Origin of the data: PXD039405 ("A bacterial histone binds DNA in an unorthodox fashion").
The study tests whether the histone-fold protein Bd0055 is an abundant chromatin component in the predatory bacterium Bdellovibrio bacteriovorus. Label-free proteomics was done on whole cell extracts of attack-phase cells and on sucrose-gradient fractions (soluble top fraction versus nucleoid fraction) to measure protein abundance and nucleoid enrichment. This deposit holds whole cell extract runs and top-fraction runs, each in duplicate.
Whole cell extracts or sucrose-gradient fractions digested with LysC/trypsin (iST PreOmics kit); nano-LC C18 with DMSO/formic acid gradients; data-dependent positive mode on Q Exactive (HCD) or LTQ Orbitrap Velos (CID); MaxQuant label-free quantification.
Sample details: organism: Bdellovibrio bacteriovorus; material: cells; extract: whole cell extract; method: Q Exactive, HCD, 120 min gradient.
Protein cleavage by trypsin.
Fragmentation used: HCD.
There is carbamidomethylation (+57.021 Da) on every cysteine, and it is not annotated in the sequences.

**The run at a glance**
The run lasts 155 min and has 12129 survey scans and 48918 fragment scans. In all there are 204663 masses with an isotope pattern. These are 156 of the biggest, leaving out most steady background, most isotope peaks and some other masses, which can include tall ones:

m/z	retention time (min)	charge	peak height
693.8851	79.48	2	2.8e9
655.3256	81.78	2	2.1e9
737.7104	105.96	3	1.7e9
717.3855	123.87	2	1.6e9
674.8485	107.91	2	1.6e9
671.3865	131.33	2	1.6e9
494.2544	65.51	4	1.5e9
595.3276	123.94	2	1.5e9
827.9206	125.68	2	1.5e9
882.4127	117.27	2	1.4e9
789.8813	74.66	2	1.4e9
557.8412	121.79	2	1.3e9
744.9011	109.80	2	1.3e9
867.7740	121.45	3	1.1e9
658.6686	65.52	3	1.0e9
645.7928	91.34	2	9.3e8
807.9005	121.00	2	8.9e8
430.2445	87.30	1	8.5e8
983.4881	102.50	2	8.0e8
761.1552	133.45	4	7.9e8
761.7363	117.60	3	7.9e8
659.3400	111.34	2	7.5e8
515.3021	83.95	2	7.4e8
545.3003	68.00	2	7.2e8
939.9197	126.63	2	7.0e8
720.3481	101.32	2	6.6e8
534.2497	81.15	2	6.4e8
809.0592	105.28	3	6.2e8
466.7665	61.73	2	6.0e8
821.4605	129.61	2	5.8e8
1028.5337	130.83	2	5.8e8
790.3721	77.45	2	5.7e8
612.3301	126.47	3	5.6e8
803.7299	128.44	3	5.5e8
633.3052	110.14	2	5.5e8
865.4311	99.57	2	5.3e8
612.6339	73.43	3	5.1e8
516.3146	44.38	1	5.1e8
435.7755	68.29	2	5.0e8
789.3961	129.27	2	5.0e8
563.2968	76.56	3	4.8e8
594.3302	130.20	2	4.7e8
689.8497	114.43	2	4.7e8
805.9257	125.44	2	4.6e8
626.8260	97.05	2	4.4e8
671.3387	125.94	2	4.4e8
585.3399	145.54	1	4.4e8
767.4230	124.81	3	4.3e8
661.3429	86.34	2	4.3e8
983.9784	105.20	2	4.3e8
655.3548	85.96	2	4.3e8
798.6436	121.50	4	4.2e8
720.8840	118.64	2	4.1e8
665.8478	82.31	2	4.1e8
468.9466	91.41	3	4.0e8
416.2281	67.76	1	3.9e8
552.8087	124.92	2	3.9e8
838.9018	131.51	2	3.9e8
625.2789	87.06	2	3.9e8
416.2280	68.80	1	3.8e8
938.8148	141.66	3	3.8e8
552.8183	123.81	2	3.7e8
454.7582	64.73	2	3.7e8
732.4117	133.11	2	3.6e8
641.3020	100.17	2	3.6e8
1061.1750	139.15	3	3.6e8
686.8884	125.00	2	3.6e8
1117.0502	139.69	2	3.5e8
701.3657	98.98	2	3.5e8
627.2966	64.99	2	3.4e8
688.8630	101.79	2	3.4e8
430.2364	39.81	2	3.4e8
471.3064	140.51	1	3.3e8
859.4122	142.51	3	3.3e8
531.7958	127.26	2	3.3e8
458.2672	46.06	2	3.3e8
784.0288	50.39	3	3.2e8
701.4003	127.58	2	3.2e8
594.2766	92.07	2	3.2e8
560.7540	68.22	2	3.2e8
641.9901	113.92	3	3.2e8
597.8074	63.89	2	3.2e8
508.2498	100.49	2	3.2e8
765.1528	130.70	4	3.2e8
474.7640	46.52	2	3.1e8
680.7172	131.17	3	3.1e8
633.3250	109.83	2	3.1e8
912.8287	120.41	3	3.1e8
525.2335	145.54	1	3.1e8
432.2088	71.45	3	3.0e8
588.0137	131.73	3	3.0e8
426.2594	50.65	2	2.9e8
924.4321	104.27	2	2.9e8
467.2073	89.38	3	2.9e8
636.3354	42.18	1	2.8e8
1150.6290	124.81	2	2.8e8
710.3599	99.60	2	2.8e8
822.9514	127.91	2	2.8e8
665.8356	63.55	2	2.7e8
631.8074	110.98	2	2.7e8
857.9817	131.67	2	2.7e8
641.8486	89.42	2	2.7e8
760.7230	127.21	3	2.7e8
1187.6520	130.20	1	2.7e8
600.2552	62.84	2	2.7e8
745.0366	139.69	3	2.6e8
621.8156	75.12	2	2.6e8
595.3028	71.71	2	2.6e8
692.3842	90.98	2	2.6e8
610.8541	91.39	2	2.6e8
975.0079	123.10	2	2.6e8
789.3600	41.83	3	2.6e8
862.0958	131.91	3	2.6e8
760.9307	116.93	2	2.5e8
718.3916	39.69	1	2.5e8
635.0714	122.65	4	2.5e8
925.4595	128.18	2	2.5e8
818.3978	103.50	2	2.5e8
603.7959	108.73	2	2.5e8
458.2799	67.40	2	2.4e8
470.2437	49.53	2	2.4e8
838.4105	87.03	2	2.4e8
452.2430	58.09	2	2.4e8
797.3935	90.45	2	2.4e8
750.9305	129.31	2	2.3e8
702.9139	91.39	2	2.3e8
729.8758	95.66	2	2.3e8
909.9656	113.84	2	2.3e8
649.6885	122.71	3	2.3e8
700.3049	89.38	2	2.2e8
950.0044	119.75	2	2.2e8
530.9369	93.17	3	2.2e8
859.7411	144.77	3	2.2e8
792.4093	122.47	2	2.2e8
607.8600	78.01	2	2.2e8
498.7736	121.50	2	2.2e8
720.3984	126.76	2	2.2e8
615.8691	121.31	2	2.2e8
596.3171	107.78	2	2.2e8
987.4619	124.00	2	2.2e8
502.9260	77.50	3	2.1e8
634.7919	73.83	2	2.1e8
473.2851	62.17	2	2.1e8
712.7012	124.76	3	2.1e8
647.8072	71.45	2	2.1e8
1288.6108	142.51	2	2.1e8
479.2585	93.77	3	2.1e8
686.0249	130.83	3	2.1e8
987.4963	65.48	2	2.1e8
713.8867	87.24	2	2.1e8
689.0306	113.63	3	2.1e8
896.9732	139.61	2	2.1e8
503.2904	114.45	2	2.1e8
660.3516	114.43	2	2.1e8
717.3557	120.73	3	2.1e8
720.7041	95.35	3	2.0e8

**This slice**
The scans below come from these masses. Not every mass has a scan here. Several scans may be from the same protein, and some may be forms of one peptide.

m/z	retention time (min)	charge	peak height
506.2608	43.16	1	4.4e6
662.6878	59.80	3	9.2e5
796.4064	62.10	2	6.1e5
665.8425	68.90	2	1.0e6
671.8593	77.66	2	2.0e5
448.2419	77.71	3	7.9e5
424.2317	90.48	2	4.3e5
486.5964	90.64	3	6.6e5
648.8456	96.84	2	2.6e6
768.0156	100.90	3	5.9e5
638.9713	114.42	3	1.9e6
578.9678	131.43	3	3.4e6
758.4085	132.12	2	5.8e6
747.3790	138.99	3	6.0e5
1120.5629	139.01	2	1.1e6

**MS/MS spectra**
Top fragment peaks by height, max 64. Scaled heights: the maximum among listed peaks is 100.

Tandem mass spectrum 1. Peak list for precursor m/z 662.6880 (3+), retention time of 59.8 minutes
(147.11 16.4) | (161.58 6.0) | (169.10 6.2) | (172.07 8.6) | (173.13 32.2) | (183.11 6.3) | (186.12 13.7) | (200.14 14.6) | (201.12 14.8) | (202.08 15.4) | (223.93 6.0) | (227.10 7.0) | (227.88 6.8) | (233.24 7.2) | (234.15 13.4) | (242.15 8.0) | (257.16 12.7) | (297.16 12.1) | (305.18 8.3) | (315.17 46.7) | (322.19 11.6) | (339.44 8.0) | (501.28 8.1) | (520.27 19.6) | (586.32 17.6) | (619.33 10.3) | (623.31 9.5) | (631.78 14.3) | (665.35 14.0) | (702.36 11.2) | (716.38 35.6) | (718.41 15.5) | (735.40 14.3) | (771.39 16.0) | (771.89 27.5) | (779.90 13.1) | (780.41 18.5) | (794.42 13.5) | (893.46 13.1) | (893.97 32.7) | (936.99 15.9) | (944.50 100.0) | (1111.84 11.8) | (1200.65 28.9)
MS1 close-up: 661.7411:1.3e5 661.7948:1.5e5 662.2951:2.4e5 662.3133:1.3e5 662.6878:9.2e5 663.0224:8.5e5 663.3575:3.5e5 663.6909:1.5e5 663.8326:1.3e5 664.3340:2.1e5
Fragment matches:
147.11	y1
234.15	y2
305.18	y3
520.27	y5
619.33	y6
718.41	y7
944.50	y9
1200.65	y12
665.35	y13²⁺
779.90	y15²⁺
893.46	y17²⁺
936.99	y18²⁺
201.12	b2
315.17	b3
771.39	y15-NH3²⁺
183.11	b2-H2O
297.16	b3-H2O
173.13	a2
186.12	GK internal
202.08	SN internal
227.10	PE internal
242.15	LQ internal
257.16	AGK internal
771.89	y15-NH3²⁺ iso1
Best match: LSNLQTEAGKPEVVSQASK
Probability correct: 0.99

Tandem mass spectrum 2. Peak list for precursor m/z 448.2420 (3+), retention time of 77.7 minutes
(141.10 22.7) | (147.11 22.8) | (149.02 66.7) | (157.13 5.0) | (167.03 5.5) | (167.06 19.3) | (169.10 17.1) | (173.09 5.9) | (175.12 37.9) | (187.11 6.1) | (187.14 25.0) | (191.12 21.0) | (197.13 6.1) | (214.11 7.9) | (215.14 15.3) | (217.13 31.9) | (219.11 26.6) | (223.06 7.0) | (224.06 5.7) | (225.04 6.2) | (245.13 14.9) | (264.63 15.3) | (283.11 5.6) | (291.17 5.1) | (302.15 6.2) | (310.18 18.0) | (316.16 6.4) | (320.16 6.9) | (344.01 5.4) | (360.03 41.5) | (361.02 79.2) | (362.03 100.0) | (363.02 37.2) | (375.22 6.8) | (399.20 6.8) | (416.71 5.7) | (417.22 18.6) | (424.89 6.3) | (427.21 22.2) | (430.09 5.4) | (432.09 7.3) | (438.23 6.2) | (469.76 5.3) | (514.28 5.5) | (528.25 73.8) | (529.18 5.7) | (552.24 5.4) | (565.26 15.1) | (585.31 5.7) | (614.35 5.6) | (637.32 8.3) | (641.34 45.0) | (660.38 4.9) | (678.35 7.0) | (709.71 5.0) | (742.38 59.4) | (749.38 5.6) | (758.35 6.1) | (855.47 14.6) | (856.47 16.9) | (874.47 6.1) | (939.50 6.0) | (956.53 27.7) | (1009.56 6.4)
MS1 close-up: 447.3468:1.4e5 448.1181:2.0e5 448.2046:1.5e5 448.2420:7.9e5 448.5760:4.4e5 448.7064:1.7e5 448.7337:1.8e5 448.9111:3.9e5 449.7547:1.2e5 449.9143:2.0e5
Fragment matches:
175.12	y1
427.21	y3
214.11	y3²⁺
528.25	y4
264.63	y4²⁺
641.34	y5
742.38	y6
855.47	y7
514.28	y9²⁺
169.10	b2
316.16	b3
469.76	y8-H2O²⁺
141.10	a2
302.15	FAT-H2O internal
320.16	FAT internal
Best match: APFATLTITHDR
Probability correct: 0.99

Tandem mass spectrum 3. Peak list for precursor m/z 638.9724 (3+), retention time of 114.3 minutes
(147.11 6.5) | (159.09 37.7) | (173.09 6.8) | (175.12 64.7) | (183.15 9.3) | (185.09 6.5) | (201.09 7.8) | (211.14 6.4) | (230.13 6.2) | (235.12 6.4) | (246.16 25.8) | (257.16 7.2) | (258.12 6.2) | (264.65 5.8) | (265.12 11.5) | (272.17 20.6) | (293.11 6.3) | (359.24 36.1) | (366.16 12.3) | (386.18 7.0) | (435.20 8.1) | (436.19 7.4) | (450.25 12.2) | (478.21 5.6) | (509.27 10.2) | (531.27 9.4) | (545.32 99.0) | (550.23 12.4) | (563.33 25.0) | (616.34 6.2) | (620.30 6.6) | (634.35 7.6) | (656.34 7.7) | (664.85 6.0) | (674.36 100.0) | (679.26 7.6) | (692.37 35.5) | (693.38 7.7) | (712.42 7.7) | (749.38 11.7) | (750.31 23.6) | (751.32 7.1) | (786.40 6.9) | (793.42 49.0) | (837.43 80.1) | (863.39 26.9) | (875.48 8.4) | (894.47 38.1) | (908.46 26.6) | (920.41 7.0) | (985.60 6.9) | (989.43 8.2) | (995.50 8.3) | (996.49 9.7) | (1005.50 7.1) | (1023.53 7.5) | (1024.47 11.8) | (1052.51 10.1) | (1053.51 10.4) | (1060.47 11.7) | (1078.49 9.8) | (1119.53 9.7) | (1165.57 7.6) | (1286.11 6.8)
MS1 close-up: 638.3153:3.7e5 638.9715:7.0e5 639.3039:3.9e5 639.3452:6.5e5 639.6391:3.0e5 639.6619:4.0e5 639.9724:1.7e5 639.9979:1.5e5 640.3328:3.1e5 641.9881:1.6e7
Fragment matches:
175.12	y1
246.16	y2
359.24	y3
545.32	y4
674.36	y5
837.43	y6
908.46	y7
995.50	y8
1052.51	y9
201.09	b2
550.23	b5
679.26	b6
750.31	b7
863.39	b8
920.41	b9
1078.49	b11
264.65	y4-NH3²⁺
656.34	y5-H2O
989.43	b10-H2O
1060.47	b11-H2O
173.09	a2
235.12	PH internal
265.12	YE-CO internal
293.11	YE internal
435.20	PHEA internal
159.09	immonium W
996.49	y8 iso1
1053.51	y9 iso1
Best match: AEDPHEAIGSAYEWIAR
Probability correct: 0.99

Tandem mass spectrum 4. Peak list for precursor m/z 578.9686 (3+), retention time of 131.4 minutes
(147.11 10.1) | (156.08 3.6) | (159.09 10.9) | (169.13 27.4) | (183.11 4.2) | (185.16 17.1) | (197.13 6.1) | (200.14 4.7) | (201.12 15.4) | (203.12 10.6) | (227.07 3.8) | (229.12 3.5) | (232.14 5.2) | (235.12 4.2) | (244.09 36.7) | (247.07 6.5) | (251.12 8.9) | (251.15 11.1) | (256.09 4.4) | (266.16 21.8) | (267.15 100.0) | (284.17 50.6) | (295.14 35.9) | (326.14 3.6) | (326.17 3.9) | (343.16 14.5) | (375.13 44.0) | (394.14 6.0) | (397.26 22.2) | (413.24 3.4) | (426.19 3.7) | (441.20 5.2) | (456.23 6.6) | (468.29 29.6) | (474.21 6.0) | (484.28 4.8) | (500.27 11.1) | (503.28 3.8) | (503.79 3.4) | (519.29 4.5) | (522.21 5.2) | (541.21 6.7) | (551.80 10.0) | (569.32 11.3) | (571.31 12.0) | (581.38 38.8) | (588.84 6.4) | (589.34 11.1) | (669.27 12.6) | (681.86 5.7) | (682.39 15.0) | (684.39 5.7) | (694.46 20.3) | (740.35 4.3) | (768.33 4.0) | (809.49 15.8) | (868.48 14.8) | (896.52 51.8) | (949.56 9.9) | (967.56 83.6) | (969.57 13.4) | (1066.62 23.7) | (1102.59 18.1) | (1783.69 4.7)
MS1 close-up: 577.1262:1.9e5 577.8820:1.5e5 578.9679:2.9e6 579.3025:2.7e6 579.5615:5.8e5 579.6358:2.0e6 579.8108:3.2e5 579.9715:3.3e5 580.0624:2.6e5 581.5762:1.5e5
Fragment matches:
147.11	y1
284.17	y2
397.26	y3
468.29	y4
581.38	y5
694.46	y6
809.49	y7
896.52	y8
967.56	y9
484.28	y9²⁺
1066.62	y10
295.14	b2
426.19	b3
541.21	b4
669.27	b5
768.33	b6
266.16	y2-H2O
949.56	y9-H2O
588.84	y11-H2O²⁺
589.34	y11-NH3²⁺
267.15	a2
201.12	DI-CO internal
229.12	DI internal
244.09	DQ internal
247.07	MD internal
251.15	LH internal
343.16	DQV internal
375.13	MDQ internal
394.14	FMD internal
413.24	DILA internal
474.21	MDQV internal
Best match: FFMDQVASDILALHK
Probability correct: 0.99

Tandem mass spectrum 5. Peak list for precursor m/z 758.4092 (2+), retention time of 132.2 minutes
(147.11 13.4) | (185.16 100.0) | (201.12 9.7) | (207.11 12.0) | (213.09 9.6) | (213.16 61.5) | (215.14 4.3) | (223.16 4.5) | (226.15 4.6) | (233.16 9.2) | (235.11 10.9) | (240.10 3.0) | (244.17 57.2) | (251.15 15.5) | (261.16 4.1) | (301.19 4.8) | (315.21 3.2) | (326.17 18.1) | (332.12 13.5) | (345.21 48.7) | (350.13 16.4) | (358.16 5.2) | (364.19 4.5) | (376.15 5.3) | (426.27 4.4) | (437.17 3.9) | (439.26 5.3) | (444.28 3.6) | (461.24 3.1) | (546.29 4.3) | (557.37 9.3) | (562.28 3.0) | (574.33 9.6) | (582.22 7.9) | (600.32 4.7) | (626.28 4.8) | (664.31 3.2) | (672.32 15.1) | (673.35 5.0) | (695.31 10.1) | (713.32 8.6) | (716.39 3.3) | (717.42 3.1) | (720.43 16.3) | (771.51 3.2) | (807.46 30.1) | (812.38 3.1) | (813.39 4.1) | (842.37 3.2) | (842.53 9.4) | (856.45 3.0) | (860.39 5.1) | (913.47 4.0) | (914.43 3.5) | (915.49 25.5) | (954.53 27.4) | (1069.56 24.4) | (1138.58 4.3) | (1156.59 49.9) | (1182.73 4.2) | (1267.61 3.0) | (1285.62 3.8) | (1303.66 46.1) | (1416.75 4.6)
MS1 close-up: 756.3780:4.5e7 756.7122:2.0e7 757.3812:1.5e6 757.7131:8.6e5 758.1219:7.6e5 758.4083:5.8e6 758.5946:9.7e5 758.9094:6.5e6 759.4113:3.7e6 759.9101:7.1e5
Fragment matches:
147.11	y1
244.17	y2
345.21	y3
444.28	y4
557.37	y5
720.43	y6
807.46	y7
954.53	y8
1069.56	y9
1156.59	y10
1303.66	y11
1416.75	y12
213.16	b2
226.15	y2-H2O
426.27	y4-H2O
1138.58	y10-H2O
185.16	a2
201.12	VT internal
207.11	FS-CO internal
233.16	LF-CO internal
235.11	FS internal
261.16	LF internal
332.12	FSD-H2O internal
350.13	FSD internal
364.19	SYL internal
437.17	SDFS internal
Best match: VLFSDFSYLVTPK
Probability correct: 0.99

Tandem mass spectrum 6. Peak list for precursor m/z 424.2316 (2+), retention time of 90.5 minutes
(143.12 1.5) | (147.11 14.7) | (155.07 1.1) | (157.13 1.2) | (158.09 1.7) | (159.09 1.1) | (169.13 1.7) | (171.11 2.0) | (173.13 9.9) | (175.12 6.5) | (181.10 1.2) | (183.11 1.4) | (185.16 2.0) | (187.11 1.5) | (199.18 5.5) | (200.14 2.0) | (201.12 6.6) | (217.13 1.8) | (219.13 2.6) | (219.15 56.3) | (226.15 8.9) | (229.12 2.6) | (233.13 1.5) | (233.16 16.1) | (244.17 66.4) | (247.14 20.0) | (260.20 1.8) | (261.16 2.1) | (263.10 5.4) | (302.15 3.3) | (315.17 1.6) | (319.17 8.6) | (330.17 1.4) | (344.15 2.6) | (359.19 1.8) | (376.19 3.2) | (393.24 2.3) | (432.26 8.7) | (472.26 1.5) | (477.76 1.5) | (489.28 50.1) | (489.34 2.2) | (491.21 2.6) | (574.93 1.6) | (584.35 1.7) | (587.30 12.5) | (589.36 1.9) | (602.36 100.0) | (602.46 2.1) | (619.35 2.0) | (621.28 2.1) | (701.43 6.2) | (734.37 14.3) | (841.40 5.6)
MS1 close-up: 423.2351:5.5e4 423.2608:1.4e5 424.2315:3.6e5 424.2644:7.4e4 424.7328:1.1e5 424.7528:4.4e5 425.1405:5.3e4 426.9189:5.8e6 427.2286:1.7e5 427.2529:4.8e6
Fragment matches:
147.11	y1
244.17	y2
359.19	y3
587.30	y5
734.37	y6
261.16	b2
376.19	b3
226.15	y2-H2O
233.16	a2
344.15	DLD internal
491.21	FDLD internal
Best match: IFDLDPK
Probability correct: 0.99

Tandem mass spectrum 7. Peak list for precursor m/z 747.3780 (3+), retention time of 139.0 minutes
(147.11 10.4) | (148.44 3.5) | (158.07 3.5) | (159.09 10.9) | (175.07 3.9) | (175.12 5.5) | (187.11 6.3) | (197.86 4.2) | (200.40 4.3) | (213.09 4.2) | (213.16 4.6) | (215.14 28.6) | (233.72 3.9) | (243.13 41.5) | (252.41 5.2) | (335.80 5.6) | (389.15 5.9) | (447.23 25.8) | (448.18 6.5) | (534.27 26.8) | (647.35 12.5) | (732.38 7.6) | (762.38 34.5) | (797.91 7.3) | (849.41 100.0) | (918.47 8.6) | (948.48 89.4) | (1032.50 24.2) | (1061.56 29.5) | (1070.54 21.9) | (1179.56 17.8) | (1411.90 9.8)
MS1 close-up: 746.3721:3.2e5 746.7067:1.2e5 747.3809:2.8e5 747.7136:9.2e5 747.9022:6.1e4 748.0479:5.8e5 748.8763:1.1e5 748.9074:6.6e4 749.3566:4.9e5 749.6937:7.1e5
Fragment matches:
147.11	y1
447.23	y4
534.27	y5
647.35	y6
762.38	y7
849.41	y8
948.48	y9
1061.56	y10
243.13	b2
732.38	b6
918.47	b8
1032.50	b9
1179.56	b10
215.14	a2
187.11	VS internal
213.16	LV internal
448.18	FGEN internal
159.09	immonium W
Best match: LELTQFGENFLVSDLSGGWK
Probability correct: 0.99

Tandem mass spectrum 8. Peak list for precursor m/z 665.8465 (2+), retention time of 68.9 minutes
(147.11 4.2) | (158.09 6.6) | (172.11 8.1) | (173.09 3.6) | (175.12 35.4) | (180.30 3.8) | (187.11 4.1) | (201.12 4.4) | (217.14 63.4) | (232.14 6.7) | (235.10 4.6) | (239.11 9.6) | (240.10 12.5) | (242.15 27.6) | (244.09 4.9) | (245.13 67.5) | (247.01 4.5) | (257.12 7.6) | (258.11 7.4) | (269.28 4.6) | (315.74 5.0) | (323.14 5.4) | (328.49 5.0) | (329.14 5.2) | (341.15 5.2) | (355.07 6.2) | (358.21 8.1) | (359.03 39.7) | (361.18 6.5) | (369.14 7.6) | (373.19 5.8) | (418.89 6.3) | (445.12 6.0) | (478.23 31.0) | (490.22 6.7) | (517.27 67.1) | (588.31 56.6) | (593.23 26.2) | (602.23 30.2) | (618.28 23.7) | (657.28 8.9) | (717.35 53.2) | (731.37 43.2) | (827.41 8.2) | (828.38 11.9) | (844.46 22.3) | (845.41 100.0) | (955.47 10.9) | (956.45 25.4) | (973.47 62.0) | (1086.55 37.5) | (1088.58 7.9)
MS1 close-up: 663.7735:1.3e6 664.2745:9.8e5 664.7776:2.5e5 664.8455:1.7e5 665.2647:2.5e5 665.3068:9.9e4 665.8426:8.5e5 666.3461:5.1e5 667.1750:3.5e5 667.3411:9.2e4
Fragment matches:
175.12	y1
232.14	y2
517.27	y5
588.31	y6
717.35	y7
845.41	y8
973.47	y9
1086.55	y10
245.13	b2
358.21	b3
158.09	y1-NH3
827.41	y8-H2O
828.38	y8-NH3
955.47	y9-H2O
956.45	y9-NH3
478.23	y9-H2O²⁺
217.14	a2
240.10	QE-H2O internal
242.15	LQ internal
257.12	QQ internal
258.11	QE internal
329.14	QEA internal
Best match: MLLQQEAPTSGR
Probability correct: 0.90

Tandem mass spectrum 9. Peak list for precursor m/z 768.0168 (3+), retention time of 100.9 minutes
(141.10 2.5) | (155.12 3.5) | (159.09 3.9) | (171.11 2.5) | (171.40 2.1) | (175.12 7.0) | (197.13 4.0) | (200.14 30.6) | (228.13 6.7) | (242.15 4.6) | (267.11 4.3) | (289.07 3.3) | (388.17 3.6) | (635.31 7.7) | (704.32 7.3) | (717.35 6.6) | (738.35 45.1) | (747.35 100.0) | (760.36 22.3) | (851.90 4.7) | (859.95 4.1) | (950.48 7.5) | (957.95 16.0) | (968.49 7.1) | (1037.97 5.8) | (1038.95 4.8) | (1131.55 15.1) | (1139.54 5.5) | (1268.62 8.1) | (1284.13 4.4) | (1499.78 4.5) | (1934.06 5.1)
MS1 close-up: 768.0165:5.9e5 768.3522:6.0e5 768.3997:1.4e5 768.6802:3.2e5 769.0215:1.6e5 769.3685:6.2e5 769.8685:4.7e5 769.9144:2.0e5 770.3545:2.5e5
Fragment matches:
175.12	y1
968.49	y8
1131.55	y9
1268.62	y10
851.90	y14²⁺
957.95	y16²⁺
1037.97	y17²⁺
228.13	b2
388.17	b3
200.14	a2
Best match: NICPDGDYVHYQGQYVFAR
Probability correct: 0.90

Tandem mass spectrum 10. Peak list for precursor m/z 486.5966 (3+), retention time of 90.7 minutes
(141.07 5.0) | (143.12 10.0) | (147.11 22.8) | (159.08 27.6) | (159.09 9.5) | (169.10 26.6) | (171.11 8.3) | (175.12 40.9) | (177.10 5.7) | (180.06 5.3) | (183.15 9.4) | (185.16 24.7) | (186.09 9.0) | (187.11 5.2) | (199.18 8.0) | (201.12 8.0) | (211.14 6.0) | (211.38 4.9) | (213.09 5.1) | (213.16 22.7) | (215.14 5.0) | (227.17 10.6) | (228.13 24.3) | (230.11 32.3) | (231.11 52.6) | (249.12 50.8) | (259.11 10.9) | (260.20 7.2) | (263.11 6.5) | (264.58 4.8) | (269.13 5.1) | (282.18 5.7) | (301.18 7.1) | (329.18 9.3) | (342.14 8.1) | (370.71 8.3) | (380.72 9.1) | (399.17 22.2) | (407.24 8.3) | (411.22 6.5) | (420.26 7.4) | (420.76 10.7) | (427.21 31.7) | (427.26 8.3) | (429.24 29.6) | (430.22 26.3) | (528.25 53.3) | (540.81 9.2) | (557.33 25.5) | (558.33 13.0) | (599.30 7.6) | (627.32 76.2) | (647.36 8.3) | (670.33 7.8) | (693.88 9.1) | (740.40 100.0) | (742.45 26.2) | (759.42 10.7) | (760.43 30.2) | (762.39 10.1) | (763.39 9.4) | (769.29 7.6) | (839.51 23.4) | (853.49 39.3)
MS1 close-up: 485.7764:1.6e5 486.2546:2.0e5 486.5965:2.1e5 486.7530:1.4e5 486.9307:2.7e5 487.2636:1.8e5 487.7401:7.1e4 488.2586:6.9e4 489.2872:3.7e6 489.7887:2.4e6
Fragment matches:
175.12	y1
427.21	y3
528.25	y4
627.32	y5
740.40	y6
370.71	y6²⁺
853.49	y7
427.26	y7²⁺
540.81	y10²⁺
259.11	b2-H2O
249.12	a2
228.13	GAV internal
230.11	TGA internal
329.18	TGAV internal
Best match: EFTGAVILVTHDR
Probability correct: 0.99

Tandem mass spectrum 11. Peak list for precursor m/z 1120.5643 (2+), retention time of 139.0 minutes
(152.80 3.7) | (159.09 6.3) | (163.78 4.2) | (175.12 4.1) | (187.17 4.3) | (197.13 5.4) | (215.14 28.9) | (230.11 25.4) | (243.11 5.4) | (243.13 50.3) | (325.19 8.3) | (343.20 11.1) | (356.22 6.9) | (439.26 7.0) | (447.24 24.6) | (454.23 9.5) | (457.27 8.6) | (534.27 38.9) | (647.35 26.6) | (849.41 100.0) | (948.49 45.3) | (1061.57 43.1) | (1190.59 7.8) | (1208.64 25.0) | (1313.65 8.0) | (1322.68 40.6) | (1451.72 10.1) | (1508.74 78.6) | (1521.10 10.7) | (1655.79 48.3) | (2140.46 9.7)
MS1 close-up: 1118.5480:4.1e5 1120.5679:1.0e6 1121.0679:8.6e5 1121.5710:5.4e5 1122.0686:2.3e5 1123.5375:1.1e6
Same neutral mass as scan 7, at another charge and at about the same time. The peaks in common include scan 7's b2, y4, y5, y6, y8, y9 and y10.
Fragment matches:
447.24	y4
534.27	y5
647.35	y6
849.41	y8
948.49	y9
1061.57	y10
1208.64	y11
1322.68	y12
1451.72	y13
1508.74	y14
1655.79	y15
243.13	b2
356.22	b3
457.27	b4
439.26	b4-H2O
215.14	a2
230.11	TQ internal
325.19	LTQ-H2O internal
343.20	LTQ internal
159.09	immonium W
Best match: LELTQFGENFLVSDLSGGWK
Probability correct: 0.99

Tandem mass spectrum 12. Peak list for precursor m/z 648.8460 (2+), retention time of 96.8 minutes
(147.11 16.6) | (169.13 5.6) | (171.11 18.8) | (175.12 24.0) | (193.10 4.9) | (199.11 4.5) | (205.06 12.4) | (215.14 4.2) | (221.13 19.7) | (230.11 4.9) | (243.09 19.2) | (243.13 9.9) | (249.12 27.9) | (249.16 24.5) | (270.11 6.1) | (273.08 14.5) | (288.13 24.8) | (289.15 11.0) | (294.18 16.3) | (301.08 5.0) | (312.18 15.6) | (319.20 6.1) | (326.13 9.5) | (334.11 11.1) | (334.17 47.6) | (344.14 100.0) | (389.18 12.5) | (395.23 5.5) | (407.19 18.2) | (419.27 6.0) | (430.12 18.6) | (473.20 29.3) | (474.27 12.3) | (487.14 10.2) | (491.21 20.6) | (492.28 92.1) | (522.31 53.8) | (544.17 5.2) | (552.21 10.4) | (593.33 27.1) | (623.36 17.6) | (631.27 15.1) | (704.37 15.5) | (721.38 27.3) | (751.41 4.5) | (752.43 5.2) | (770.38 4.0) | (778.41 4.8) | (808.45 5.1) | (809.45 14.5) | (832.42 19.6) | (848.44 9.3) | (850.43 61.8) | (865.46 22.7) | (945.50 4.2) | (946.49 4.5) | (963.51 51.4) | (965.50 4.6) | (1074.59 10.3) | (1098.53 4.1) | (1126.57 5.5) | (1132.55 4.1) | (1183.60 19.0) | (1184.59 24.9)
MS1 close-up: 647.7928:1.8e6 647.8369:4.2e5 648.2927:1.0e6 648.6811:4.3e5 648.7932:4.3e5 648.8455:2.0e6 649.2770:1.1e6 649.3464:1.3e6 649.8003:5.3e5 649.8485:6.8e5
Fragment matches:
147.11	y1
294.18	y2
395.23	y3
492.28	y4
593.33	y5
721.38	y6
850.43	y7
963.51	y8
1126.57	y9
1183.60	y10
171.11	b2
334.17	b3
474.27	y4-H2O
832.42	y7-H2O
945.50	y8-H2O
946.49	y8-NH3
Best match: LGYLEQTPTFK
Probability correct: 0.99

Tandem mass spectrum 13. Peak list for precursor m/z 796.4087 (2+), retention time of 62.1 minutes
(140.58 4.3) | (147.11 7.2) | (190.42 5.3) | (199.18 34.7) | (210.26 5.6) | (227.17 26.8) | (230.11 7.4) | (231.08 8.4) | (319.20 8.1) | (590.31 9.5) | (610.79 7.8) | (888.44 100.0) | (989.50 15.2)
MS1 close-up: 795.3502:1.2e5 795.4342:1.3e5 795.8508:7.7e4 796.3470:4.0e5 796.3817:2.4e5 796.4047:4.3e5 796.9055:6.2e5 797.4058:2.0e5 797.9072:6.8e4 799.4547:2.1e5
Fragment matches:
147.11	y1
319.20	y3
590.31	y6
888.44	y9
989.50	y10
227.17	b2
199.18	a2
230.11	AGT internal
Best match: ILAGTM(ox)TPNSGDVTAK
Probability correct: 0.90

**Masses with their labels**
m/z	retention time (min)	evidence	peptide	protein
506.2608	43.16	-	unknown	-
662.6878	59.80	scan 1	LSNLQTEAGKPEVVSQASK	ABC transporter ATP-binding protein (Q6MP69)
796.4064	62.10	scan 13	ILAGTM(ox)TPNSGDVTAK	ABC transporter ATP-binding protein (Q6MP69)
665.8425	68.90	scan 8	MLLQQEAPTSGR	ABC transporter ATP-binding protein (Q6MP69)
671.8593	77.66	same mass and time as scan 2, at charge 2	APFATLTITHDR	ABC transporter ATP-binding protein (Q6MP69)
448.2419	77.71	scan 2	APFATLTITHDR	ABC transporter ATP-binding protein (Q6MP69)
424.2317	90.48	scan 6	IFDLDPK	ABC transporter ATP-binding protein (Q6MP69)
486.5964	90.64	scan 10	EFTGAVILVTHDR	ABC transporter ATP-binding protein (Q6MP69)
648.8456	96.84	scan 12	LGYLEQTPTFK	ABC transporter ATP-binding protein (Q6MP69)
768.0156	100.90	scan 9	NICPDGDYVHYQGQYVFAR	ABC transporter ATP-binding protein (Q6MP69)
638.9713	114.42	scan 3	AEDPHEAIGSAYEWIAR	ABC transporter ATP-binding protein (Q6MP69)
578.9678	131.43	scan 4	FFMDQVASDILALHK	ABC transporter ATP-binding protein (Q6MP69)
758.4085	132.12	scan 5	VLFSDFSYLVTPK	ABC transporter ATP-binding protein (Q6MP69)
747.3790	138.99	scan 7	LELTQFGENFLVSDLSGGWK	ABC transporter ATP-binding protein (Q6MP69)
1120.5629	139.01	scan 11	LELTQFGENFLVSDLSGGWK	ABC transporter ATP-binding protein (Q6MP69)

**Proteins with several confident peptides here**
- Scans 1, 2, 3, 4, 5, 6, 7, 8, 9, 10, 11, 12 and 13: 12 peptides of ABC transporter ATP-binding protein (Bd0995, Q6MP69). These scans cover residues 48-63, 68-78, 91-127, 167-178, 188-194, 303-315, 334-345, 373-391, 455-482 and 552-570 of its 603 residues.